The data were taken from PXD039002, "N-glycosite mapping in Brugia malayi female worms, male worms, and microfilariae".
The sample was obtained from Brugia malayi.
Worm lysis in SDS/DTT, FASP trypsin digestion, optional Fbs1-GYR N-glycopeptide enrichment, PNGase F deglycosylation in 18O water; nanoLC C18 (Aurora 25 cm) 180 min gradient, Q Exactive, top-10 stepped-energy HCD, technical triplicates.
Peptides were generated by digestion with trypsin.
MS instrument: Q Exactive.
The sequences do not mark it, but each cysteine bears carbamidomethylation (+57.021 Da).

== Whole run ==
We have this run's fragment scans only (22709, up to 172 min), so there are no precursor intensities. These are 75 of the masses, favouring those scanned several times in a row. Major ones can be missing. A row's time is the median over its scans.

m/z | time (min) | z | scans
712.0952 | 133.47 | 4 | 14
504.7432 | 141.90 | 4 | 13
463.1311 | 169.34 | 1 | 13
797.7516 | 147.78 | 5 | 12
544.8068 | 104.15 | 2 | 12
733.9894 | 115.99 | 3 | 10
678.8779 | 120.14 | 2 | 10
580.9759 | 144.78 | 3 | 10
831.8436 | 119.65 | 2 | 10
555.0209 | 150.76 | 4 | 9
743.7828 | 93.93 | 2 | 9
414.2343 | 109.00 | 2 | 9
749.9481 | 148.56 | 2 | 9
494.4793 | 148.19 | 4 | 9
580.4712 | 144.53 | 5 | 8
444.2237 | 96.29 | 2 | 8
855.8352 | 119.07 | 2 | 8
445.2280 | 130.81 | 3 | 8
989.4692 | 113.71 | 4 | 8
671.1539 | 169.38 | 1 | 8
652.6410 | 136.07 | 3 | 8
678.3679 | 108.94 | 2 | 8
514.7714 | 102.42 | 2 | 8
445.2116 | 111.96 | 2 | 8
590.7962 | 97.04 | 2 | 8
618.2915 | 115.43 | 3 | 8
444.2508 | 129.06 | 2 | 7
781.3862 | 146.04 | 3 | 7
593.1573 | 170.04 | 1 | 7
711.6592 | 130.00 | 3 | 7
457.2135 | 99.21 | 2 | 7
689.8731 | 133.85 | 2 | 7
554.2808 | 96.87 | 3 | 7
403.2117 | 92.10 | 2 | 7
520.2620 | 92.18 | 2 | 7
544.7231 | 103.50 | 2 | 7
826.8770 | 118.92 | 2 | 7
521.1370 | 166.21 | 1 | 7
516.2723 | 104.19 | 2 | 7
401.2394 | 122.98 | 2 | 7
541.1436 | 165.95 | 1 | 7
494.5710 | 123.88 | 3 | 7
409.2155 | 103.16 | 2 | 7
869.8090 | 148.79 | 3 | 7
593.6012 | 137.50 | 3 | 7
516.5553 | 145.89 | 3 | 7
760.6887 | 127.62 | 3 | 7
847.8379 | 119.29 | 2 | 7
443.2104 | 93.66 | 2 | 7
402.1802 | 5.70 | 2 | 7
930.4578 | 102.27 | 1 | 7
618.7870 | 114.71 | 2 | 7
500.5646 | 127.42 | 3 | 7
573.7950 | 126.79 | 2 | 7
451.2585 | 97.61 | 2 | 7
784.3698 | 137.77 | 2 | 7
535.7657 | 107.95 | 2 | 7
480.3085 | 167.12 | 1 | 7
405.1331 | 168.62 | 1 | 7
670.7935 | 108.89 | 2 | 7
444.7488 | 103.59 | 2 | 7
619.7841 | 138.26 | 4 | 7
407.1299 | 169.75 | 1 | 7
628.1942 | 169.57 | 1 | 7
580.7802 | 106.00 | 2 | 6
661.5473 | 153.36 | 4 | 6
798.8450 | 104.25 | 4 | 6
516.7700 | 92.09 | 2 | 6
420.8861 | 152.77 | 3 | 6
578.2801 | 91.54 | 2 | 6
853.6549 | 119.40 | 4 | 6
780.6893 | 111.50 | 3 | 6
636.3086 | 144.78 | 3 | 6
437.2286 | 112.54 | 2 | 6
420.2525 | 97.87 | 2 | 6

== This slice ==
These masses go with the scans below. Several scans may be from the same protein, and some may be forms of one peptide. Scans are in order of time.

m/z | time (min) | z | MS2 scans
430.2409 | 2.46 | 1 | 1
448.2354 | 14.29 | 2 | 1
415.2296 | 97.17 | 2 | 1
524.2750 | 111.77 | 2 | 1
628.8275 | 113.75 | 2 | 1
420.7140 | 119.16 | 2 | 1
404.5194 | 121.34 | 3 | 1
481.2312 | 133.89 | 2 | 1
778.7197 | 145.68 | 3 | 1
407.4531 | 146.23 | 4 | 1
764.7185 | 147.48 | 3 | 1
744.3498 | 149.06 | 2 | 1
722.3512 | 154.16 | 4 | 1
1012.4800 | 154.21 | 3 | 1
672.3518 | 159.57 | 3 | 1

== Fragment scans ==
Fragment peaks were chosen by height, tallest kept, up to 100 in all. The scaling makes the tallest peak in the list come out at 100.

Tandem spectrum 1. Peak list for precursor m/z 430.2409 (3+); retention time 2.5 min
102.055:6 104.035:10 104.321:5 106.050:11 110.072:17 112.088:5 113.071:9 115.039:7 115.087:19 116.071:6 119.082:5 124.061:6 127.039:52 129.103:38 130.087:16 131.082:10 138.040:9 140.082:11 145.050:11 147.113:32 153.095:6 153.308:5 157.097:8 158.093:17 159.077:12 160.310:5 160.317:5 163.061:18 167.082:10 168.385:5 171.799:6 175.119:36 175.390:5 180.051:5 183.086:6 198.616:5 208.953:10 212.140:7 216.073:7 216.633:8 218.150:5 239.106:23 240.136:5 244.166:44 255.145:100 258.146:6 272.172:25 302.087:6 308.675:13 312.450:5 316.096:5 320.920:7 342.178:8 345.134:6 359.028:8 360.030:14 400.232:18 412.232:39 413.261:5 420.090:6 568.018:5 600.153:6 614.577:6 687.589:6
Best hit: unknown

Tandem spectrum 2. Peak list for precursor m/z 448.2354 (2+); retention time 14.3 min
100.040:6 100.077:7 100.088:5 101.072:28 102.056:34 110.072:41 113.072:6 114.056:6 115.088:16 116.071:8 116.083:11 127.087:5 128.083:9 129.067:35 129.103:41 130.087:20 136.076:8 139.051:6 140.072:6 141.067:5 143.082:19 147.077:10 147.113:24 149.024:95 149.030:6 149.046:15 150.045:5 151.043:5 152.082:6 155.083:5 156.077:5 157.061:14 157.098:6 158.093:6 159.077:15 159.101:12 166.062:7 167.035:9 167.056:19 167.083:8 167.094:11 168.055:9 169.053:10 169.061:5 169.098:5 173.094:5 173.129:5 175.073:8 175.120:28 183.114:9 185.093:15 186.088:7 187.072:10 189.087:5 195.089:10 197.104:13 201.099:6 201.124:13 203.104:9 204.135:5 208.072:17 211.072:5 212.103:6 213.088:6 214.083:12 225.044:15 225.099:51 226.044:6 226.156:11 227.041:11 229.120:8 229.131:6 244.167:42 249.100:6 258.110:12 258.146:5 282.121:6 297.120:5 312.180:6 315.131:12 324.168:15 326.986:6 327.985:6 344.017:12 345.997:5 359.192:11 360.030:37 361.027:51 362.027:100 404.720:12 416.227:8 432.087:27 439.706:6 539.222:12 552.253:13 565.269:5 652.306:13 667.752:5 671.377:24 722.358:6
Best hit: SHGEQLPK 98%
From: Cytochrome b-c1 complex subunit 7 (Bm496, A0A4E9F114)
Peak annotations: y1 147.113; y2 244.167; y6 671.377; y7++ 404.720; b2 225.099; b3 282.121; b5 539.222; b6 652.306; y1-H2O 129.103; y1-NH3 130.087; y2-H2O 226.156; a2 197.104; Q immonium 101.072; E immonium 102.056; H immonium 110.072

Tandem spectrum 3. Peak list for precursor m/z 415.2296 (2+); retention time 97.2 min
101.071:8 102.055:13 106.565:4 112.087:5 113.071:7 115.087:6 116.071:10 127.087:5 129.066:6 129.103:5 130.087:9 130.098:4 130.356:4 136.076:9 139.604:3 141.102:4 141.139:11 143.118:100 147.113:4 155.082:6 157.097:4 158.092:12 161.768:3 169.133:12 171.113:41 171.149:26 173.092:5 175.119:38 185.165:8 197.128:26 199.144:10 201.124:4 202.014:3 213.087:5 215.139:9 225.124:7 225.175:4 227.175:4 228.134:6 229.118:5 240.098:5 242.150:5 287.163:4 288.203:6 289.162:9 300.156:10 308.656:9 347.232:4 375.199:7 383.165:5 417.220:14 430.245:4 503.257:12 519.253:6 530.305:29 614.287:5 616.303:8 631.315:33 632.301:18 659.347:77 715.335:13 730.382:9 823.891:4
Best hit: AVELQNR 75%
From: Copper transport protein (Bm4563, A0A0H5SF34), if the peptide is right
Peak annotations: y1 175.119; y2 289.162; y3 417.220; y4 530.305; y5 659.347; b2 171.113; b3 300.156; y1-NH3 158.092; a2 143.118; int(VE-CO) 201.124; int(VE) 229.118; int(LQ) 242.150; Q immonium 101.071; E immonium 102.055; R-NH3 immonium 112.087

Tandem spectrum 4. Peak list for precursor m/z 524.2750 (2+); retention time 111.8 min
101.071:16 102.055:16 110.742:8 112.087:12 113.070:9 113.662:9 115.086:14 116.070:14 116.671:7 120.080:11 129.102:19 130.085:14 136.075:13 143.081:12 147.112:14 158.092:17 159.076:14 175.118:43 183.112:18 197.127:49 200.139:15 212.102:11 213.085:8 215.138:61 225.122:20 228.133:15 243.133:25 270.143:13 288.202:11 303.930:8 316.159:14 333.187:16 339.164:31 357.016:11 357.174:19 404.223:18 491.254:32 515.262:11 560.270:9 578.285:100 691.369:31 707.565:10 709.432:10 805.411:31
Best hit: ELNLSSASAR 99%
From: Bm2291 (Bm2291, A0A0H5SDM0)
Peak annotations: y1 175.118; y3 333.187; y4 404.223; y5 491.254; y6 578.285; y7 691.369; y8 805.411; b2 243.133; b3 357.174; y1-NH3 158.092; y3-NH3 316.159; y6-H2O 560.270; b2-H2O 225.122; b3-H2O 339.164; a1 102.055; a2 215.138; p-H2O++ 515.262; int(SA) 159.076; int(LN-CO) 200.139; int(LN) 228.133; R-NH3 immonium 112.087

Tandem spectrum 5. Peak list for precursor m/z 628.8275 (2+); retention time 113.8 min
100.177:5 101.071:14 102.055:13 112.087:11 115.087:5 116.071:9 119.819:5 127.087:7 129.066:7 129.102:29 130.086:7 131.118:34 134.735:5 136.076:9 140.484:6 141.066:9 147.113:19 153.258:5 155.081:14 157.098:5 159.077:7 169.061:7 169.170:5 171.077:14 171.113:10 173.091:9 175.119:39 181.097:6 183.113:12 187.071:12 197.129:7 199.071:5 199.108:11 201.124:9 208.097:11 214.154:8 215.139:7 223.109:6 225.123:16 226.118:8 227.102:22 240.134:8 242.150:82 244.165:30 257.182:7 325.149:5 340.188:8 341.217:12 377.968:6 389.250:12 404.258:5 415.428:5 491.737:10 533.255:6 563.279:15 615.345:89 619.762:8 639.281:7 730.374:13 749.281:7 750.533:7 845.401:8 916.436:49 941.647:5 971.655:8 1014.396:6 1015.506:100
Best hit: IQVADDPELTR 99%
From: Bm4040 (Bm4040, A0A0J9YB66)
Peak annotations: y1 175.119; y3 389.250; y5 615.345; y6 730.374; y7 845.401; y8 916.436; y9 1015.506; b2 242.150; b3 341.217; y10-H2O++ 563.279; b2-NH3 225.123; a2 214.154; int(AD-CO) 159.077; int(VA) 171.113; int(AD) 187.071; int(LT-H2O) 197.129; int(PE-CO) 199.108; int(LT) 215.139; int(PE) 227.102; int(PEL) 340.188; Q immonium 101.071; E immonium 102.055; R-NH3 immonium 112.087

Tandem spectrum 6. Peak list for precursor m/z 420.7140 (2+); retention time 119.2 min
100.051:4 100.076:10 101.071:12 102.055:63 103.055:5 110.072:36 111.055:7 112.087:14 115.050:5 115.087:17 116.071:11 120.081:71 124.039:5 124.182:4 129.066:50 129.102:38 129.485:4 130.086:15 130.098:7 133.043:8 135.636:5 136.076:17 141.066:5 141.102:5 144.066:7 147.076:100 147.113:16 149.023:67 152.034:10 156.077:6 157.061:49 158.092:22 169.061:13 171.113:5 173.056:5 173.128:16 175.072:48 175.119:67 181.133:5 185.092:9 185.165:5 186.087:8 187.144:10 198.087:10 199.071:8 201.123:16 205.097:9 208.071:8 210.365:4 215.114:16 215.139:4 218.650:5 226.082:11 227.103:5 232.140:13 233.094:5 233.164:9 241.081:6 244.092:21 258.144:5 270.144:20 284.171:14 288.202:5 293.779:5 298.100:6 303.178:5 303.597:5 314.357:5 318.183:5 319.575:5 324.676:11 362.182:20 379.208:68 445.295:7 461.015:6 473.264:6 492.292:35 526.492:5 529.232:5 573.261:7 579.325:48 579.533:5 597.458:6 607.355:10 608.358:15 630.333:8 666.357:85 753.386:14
Best hit: SSSSLFGR 99%
From: Bm2291 (Bm2291, A0A0H5SDM0)
Peak annotations: y1 175.119; y2 232.140; y3 379.208; y4 492.292; y5 579.325; y6 666.357; y7 753.386; b2 175.072; y1-NH3 158.092; y2-NH3 215.114; y3-NH3 362.182; y6-H2O++ 324.676; b2-H2O 157.061; b3-H2O 244.092; a2 147.076; int(SL-CO) 173.128; int(SL) 201.123; int(FG) 205.097; int(LFG) 318.183; R-NH3 immonium 112.087; F immonium 120.081

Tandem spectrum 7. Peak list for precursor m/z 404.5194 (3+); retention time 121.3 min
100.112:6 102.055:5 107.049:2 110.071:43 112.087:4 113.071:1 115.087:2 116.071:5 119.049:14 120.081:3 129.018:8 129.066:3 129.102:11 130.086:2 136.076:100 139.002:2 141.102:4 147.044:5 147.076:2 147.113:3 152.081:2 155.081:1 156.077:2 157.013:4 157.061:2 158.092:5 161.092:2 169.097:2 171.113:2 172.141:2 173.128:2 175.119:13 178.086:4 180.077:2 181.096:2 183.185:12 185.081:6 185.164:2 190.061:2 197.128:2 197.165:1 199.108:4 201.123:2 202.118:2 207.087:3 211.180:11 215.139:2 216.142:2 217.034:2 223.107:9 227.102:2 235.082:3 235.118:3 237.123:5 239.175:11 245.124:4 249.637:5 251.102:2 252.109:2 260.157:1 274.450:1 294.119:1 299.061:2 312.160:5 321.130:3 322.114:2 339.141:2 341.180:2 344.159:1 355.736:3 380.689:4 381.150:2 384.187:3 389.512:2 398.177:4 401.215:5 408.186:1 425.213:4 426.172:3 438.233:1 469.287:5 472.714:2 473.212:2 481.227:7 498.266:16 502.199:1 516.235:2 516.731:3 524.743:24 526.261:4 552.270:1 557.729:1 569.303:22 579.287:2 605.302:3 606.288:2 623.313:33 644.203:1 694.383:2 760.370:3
Best hit: YSSNHPTYSR 99%
From: Bm2291 (Bm2291, A0A0H5SDM0)
Peak annotations: y1 175.119; y3 425.213; y4 526.261; y5 623.313; y5++ 312.160; y6 760.370; y6++ 380.689; y8++ 481.227; y9++ 524.743; b2 251.102; y1-NH3 158.092; y2-NH3 245.124; y3-NH3 408.186; y5-H2O 605.302; y5-NH3 606.288; y8-NH3++ 472.714; y9-NH3++ 516.235; a2 223.107; int(PT-CO) 171.113; int(PT-H2O) 181.096; int(PT) 199.108; int(HP) 235.118; int(NH) 252.109; int(SNH-H2O) 321.130; int(SNH) 339.141; int(SSNH) 426.172; H immonium 110.071; R-NH3 immonium 112.087; Y immonium 136.076; y8-NH3++ isotope 473.212; y9-NH3++ isotope 516.731

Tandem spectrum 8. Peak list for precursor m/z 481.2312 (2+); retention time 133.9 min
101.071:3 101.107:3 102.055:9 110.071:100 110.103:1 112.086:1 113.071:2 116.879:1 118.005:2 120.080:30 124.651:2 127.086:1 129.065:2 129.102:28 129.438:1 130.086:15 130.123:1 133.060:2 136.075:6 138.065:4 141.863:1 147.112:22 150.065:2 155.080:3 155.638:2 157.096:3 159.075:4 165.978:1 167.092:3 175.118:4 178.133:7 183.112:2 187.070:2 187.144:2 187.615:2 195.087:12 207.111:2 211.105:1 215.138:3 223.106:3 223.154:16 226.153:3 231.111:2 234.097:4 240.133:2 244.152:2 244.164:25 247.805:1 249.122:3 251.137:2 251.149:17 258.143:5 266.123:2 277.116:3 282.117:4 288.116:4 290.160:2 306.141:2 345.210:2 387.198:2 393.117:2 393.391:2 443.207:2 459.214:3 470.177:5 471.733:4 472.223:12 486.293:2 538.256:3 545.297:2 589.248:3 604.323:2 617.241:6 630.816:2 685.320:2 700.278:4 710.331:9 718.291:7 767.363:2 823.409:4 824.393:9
Best hit: HGSMGFTPK 99%
From: 60S ribosomal protein L3, putative (bma-rpl-3, A0A158PYZ0)
Peak annotations: y1 147.112; y2 244.164; y3 345.210; y7 767.363; y8 824.393; b2 195.087; b3 282.117; b5 470.177; b6 617.241; b7 718.291; y1-H2O 129.102; y1-NH3 130.086; y2-H2O 226.153; b7-H2O 700.278; a2 167.092; a6 589.248; p-H2O++ 472.223; int(FT-H2O) 231.111; int(FT) 249.122; int(GFT) 306.141; K immonium 101.107; H immonium 110.071; F immonium 120.080
Probably mixed in: HLTGEFEK (2+, m/z 480.74): b2 251.149; b5 538.256; b6 685.320; y6 710.331; y7 823.409

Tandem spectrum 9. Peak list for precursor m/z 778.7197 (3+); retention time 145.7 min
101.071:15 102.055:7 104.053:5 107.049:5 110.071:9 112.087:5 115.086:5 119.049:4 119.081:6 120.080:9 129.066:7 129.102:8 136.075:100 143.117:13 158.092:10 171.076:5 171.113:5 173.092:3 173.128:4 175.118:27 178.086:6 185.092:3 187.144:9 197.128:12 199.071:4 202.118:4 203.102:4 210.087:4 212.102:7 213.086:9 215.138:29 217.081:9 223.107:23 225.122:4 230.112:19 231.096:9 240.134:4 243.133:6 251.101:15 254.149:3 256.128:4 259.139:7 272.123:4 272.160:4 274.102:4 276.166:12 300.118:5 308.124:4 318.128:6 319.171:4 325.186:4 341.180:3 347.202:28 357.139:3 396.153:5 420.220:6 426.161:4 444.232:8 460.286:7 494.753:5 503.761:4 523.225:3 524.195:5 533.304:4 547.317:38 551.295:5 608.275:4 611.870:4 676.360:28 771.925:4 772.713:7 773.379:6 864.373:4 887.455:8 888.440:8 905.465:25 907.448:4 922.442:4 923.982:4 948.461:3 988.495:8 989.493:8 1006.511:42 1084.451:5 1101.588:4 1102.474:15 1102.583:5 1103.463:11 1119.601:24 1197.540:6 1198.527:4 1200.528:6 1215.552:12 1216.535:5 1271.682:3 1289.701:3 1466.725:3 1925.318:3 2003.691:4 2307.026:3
Best hit: YSYGSTDTGLGILTQTESIATR 99%
From: Bm2291 (Bm2291, A0A0H5SDM0)
Peak annotations: y1 175.118; y2 276.166; y3 347.202; y4 460.286; y5 547.317; y6 676.360; y8 905.465; y9 1006.511; y9++ 503.761; y10 1119.601; y12 1289.701; b2 251.101; b11 1102.474; b12 1215.552; y1-NH3 158.092; y2-NH3 259.139; y8-H2O 887.455; y8-NH3 888.440; y8-H2O++ 444.232; y9-H2O 988.495; y9-NH3 989.493; y9-H2O++ 494.753; y10-H2O 1101.588; y10-H2O++ 551.295; y12-H2O 1271.682; y15-H2O++ 771.925; b3-H2O 396.153; b11-H2O 1084.451; b12-H2O 1197.540; a2 223.107; p-H2O+++ 772.713; int(GL-CO) 143.117; int(GL) 171.113; int(AT) 173.092; int(LT-CO) 187.144; int(LT-H2O) 197.128; int(TD-H2O) 199.071; int(TQ-CO) 202.118; int(TE-CO) 203.102; int(TQ-H2O) 212.102; int(TE-H2O) 213.086; int(LT) 215.138; int(TD) 217.081; int(TQ) 230.112; int(TE) 231.096; int(TGL-H2O) 254.149; int(TGL) 272.160; int(DTG) 274.102; int(TDT-H2O) 300.118; int(SYG) 308.124; int(TDT) 318.128; Q immonium 101.071; E immonium 102.055; R-NH3 immonium 112.087; Y immonium 136.075; y10-H2O isotope 1102.583

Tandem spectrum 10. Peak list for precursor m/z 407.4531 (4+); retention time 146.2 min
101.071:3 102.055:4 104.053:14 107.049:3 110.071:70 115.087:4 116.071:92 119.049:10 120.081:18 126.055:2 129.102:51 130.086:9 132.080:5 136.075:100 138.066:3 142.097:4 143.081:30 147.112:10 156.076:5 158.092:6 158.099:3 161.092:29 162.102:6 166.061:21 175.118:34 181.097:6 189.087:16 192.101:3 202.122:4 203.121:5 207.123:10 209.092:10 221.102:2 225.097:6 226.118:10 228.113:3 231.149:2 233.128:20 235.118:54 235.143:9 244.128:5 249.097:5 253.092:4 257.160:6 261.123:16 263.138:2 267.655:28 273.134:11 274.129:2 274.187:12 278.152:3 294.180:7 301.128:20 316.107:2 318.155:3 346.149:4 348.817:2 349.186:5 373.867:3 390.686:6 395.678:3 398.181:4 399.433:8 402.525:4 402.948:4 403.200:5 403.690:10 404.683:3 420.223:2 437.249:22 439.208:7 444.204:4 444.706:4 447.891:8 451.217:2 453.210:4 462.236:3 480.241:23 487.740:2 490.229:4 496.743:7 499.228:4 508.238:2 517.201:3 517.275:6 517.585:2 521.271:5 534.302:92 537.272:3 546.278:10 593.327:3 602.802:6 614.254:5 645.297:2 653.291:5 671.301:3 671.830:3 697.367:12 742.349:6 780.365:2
Best hit: STPHYTDKYPYVR 99%
From: Bm2291 (Bm2291, A0A0H5SDM0)
Peak annotations: y1 175.118; y2 274.187; y3 437.249; y4 534.302; y4++ 267.655; y5 697.367; y5++ 349.186; y8++ 521.271; y9++ 602.802; y10+++ 447.891; y11+++ 480.241; b2 189.087; y1-NH3 158.092; y2-NH3 257.160; y3-NH3 420.223; y4-NH3 517.275; y7-NH3++ 462.236; a2 161.092; p-H2O++++ 402.948; int(PH-CO) 207.123; int(YP-CO) 233.128; int(PH) 235.118; int(YV-CO) 235.143; int(DK) 244.128; int(YP) 261.123; int(YV) 263.138; int(HY-CO) 273.134; int(HY) 301.128; int(PHY) 398.181; int(TPHY) 499.228; int(YTDK) 508.238; int(HYTD) 517.201; int(PHYTD) 614.254; int(PHYTDK) 742.349; H immonium 110.071; Y immonium 136.075; p-H2O++++ isotope 403.200

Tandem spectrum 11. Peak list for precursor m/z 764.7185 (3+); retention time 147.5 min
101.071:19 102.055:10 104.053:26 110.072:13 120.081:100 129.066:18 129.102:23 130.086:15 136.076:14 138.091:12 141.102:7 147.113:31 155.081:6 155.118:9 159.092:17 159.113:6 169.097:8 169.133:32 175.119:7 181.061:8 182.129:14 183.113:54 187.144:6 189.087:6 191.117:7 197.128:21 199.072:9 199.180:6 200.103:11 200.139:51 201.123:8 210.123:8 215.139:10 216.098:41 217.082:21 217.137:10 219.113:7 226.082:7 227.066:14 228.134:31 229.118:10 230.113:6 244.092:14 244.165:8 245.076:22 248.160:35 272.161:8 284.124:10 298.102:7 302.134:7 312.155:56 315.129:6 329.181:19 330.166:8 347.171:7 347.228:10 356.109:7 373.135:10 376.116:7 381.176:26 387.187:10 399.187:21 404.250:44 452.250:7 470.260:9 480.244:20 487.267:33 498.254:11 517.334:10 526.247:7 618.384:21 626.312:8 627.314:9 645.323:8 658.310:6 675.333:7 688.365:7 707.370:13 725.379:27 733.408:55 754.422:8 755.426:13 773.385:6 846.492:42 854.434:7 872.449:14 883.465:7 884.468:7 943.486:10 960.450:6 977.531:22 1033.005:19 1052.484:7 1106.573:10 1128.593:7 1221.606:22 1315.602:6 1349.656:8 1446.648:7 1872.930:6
Best hit: QVPVDSVFAQDEMIDTIGVTK 99%
From: 60S ribosomal protein L3, putative (bma-rpl-3, A0A158PYZ0)
Peak annotations: y1 147.113; y2 248.160; y3 347.228; y4 404.250; y5 517.334; y6 618.384; y7 733.408; y8 846.492; y9 977.531; y10 1106.573; y11 1221.606; y12 1349.656; y12++ 675.333; y19++ 1033.005; b2 228.134; b6 626.312; b7 725.379; b8 872.449; b9 943.486; b12 1315.602; b13 1446.648; y1-H2O 129.102; y1-NH3 130.086; b2-H2O 210.123; b7-H2O 707.370; b8-H2O 854.434; a1 101.071; a2 200.139; int(VP-CO) 169.133; int(VT-H2O) 183.113; int(TI-CO) 187.144; int(DT-CO) 189.087; int(FA-CO) 191.117; int(VP) 197.128; int(DT-H2O) 199.072; int(AQ) 200.103; int(VT) 201.123; int(TI) 215.139; int(DT) 217.082; int(FA) 219.113; int(DE-H2O) 227.066; int(ID) 229.118; int(QD) 244.092; int(DE) 245.076; int(TIG) 272.161; int(VDS-H2O) 284.124; int(VDS) 302.134; int(PVD) 312.155; int(AQD) 315.129; int(IDT) 330.166; int(FAQ) 347.171; int(QDE) 373.135; int(DEM) 376.116; int(DTIG) 387.187; int(PVDS) 399.187; int(PVDSV) 498.254; int(PVDSVF) 645.323; E immonium 102.055; M immonium 104.053; F immonium 120.081
Probably mixed in: TNLAMLEPAVPGWK (2+, m/z 763.91): b2 216.098; b3 329.181; y4 487.267; y7 754.422; b7 773.385; y8 883.465

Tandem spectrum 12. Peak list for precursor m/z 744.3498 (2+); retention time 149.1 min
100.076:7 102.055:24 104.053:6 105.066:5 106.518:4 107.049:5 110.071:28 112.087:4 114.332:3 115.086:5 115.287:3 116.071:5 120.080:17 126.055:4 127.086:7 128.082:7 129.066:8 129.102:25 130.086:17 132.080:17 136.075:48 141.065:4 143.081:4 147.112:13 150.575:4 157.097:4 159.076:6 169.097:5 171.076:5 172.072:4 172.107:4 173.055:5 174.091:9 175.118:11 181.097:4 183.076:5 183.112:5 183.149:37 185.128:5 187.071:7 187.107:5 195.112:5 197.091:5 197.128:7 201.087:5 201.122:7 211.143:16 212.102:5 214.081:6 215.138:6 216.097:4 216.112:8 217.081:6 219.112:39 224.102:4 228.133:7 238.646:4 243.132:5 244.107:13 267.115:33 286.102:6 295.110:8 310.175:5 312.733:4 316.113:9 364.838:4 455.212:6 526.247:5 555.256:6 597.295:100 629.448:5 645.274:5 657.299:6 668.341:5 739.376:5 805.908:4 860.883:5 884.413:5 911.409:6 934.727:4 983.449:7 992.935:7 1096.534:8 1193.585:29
Best hit: YMPIEDALNMYK 99%
From: Bm2291 (Bm2291, A0A0H5SDM0)
Peak annotations: y1 147.112; y2 310.175; y4 555.256; y5 668.341; y6 739.376; y8 983.449; y9 1096.534; y10 1193.585; y10++ 597.295; b2 295.110; y1-H2O 129.102; y1-NH3 130.086; a2 267.115; int(EDA) 316.113; int(PIED) 455.212; int(PIEDA) 526.247; E immonium 102.055; M immonium 104.053; Y immonium 136.075

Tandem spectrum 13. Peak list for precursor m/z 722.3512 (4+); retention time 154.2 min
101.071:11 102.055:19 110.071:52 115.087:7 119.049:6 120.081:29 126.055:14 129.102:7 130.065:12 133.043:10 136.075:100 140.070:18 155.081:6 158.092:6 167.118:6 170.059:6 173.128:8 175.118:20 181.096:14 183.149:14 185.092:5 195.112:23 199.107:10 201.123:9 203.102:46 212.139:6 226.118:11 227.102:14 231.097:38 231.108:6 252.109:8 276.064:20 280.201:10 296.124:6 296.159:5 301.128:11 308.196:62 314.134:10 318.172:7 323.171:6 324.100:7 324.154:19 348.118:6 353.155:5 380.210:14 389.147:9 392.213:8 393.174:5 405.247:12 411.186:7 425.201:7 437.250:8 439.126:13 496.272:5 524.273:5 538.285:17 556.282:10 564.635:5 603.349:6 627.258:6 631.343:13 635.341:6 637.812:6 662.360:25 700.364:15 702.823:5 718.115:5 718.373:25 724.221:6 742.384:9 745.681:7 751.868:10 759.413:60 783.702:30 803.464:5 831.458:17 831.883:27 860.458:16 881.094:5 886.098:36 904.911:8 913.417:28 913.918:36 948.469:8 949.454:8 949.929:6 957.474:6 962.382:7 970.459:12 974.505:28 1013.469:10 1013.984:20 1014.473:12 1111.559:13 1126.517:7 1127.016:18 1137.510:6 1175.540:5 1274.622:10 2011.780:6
Best hit: TEPPLPPESLYCDIYHNTPPQYVR 99%
From: Pyruvate dehydrogenase E1 component subunit alpha (bma-pdha-1.2, A0A0I9N8T4)
Peak annotations: y1 175.118; y3 437.250; y5 662.360; y6 759.413; y6++ 380.210; y7 860.458; y8 974.505; y9 1111.559; y9++ 556.282; y10 1274.622; y10++ 637.812; y12++ 751.868; y13++ 831.883; y14++ 913.417; y16++ 1013.469; y18++ 1126.517; y19+++ 783.702; y22+++ 886.098; b2 231.097; b4 425.201; b5 538.285; b6 635.341; b9 948.469; y1-NH3 158.092; y5-NH3++ 323.171; y6-NH3 742.384; y8-NH3 957.474; y14-NH3++ 904.911; a2 203.102; int(PP-CO) 167.118; int(SL-CO) 173.128; int(TP-H2O) 181.096; int(PP) 195.112; int(TP) 199.107; int(SL) 201.123; int(PQ) 226.118; int(EP) 227.102; int(HN) 252.109; int(CD) 276.064; int(PES-H2O) 296.124; int(TPP) 296.159; int(YH) 301.128; int(PPL) 308.196; int(PES) 314.134; int(YC) 324.100; int(EPP) 324.154; int(HNT) 353.155; int(CDI) 389.147; int(PPLP) 405.247; int(PPES) 411.186; int(YCD) 439.126; int(PPESL) 524.273; int(PPLPPE) 631.343; Q immonium 101.071; E immonium 102.055; H immonium 110.071; C(cam) immonium 133.043; Y immonium 136.075; y14++ isotope 913.918; y18++ isotope 1127.016

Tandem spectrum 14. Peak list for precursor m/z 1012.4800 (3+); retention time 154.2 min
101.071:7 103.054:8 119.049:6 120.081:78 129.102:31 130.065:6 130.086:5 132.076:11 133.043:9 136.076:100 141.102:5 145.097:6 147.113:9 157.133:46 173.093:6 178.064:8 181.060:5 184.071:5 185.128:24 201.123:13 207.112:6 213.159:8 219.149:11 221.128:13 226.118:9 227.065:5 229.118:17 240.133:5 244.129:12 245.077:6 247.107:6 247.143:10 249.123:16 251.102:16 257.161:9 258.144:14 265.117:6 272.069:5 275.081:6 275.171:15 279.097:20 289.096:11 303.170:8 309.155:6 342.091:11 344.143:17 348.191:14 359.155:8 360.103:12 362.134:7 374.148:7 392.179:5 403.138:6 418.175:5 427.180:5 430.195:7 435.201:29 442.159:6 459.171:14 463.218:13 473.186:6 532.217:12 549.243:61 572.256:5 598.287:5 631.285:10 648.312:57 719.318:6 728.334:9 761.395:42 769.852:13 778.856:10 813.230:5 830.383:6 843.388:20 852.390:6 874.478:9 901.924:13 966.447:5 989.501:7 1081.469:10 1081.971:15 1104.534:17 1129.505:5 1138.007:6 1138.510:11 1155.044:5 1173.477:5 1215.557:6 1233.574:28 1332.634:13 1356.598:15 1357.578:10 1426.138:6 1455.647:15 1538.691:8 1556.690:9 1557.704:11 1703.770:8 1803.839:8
Best hit: ALYDYTAADKDEVTFVEDDIIVNCQK 99%
From: Bm4040 (Bm4040, A0A0J9YB66)
Peak annotations: y1 147.113; y2 275.171; y3 435.201; y4 549.243; y5 648.312; y6 761.395; y7 874.478; y8 989.501; y9 1104.534; y10 1233.574; y11 1332.634; y20++ 1155.044; y24++ 1426.138; b2 185.128; b3 348.191; b4 463.218; b12 1356.598; b13 1455.647; b13++ 728.334; b14 1556.690; b14++ 778.856; b15 1703.770; b15++ 852.390; b16++ 901.924; b17++ 966.447; b19++ 1081.469; b20++ 1138.007; y1-H2O 129.102; y1-NH3 130.086; y2-H2O 257.161; y2-NH3 258.144; y3-NH3 418.175; y4-NH3 532.217; y5-NH3 631.285; y10-H2O 1215.557; b14-H2O 1538.691; b14-H2O++ 769.852; b15-H2O++ 843.388; b20-NH3++ 1129.505; a2 157.133; int(TA-CO) 145.097; int(TA) 173.093; int(VT) 201.123; int(IV) 213.159; int(FV-CO) 219.149; int(TF-CO) 221.128; int(DE-H2O) 227.065; int(EV) 229.118; int(DK) 244.129; int(DE) 245.077; int(YT-H2O) 247.107; int(FV) 247.143; int(TF) 249.123; int(YD-CO) 251.102; int(YT) 265.117; int(NC) 275.081; int(YD) 279.097; int(CQ) 289.096; int(EDD-H2O) 342.091; int(DEV) 344.143; int(DKD) 359.155; int(EDD) 360.103; int(VNC) 374.148; int(LYD) 392.179; int(NCQ) 403.138; int(ADKD) 430.195; int(YDY) 442.159; int(VEDD) 459.171; int(EDDI) 473.186; Q immonium 101.071; F immonium 120.081; C(cam) immonium 133.043; Y immonium 136.076; b19++ isotope 1081.971; b20++ isotope 1138.510; b14 isotope 1557.704

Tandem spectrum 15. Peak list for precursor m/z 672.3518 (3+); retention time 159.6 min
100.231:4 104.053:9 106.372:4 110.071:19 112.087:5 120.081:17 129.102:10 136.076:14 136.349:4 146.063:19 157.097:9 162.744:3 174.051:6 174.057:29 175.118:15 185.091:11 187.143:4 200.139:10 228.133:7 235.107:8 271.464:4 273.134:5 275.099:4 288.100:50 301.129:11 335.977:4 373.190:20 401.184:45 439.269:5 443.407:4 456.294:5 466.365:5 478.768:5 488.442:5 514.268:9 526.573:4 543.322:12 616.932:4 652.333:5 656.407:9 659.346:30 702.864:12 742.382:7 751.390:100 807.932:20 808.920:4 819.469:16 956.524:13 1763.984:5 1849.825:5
Best hit: (+42.01)-MNLLPSPTYHYISPLAR 99%
From: Bm2291 (Bm2291, A0A0H5SDM0)
Peak annotations: y1 175.118; y4 456.294; y5 543.322; y6 656.407; y7 819.469; y8 956.524; y8++ 478.768; y11++ 659.346; y12++ 702.864; y13++ 751.390; y14++ 807.932; b1 174.057; b2 288.100; b3 401.184; b4 514.268; y4-NH3 439.269; y13-H2O++ 742.382; a1 146.063; a3 373.190; int(PS-CO) 157.097; int(PS) 185.091; int(NL-CO) 200.139; int(NL) 228.133; int(YH-CO) 273.134; int(YH) 301.129; M immonium 104.053; H immonium 110.071; R-NH3 immonium 112.087; Y immonium 136.076

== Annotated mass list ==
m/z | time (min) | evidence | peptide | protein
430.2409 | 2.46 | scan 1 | no label | -
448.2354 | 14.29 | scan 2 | SHGEQLPK | Bm496
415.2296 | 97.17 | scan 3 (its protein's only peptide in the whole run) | AVELQNR (uncertain) | Copper transport protein (A0A0H5SF34), if the peptide is right (rests on one peptide)
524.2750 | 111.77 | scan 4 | ELNLSSASAR | Bm2291 (A0A0H5SDM0)
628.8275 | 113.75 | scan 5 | IQVADDPELTR | Bm4040 (A0A0J9YB66)
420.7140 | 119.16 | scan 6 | SSSSLFGR | Bm2291 (A0A0H5SDM0)
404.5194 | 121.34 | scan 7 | YSSNHPTYSR | Bm2291 (A0A0H5SDM0)
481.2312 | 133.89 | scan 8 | HGSMGFTPK | bma-rpl-3
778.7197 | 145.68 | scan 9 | YSYGSTDTGLGILTQTESIATR | Bm2291 (A0A0H5SDM0)
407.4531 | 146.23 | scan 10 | STPHYTDKYPYVR | Bm2291 (A0A0H5SDM0)
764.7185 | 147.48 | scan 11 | QVPVDSVFAQDEMIDTIGVTK | bma-rpl-3
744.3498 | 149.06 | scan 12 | YMPIEDALNMYK | Bm2291 (A0A0H5SDM0)
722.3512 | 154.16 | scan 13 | TEPPLPPESLYCDIYHNTPPQYVR | bma-pdha-1.2
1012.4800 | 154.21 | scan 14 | ALYDYTAADKDEVTFVEDDIIVNCQK | Bm4040 (A0A0J9YB66)
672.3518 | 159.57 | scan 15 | (+42.01)-MNLLPSPTYHYISPLAR | Bm2291 (A0A0H5SDM0)

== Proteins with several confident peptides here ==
- Scans 4, 6, 7, 9, 10, 12 and 15: 7 peptides of Bm2291 (Bm2291, A0A0H5SDM0). These scans cover residues 1-17, 67-74, 95-129, 176-187, 212-221 and 230-239 of its 248 residues.
- Scans 5 and 14: 2 peptides of Bm4040 (Bm4040, A0A0J9YB66). These scans cover residues 100-110 and 263-288 of its 325 residues.
- Scans 8 and 11: 2 peptides of 60S ribosomal protein L3, putative (bma-rpl-3, A0A158PYZ0). These scans cover residues 45-53 and 238-258 of its 430 residues.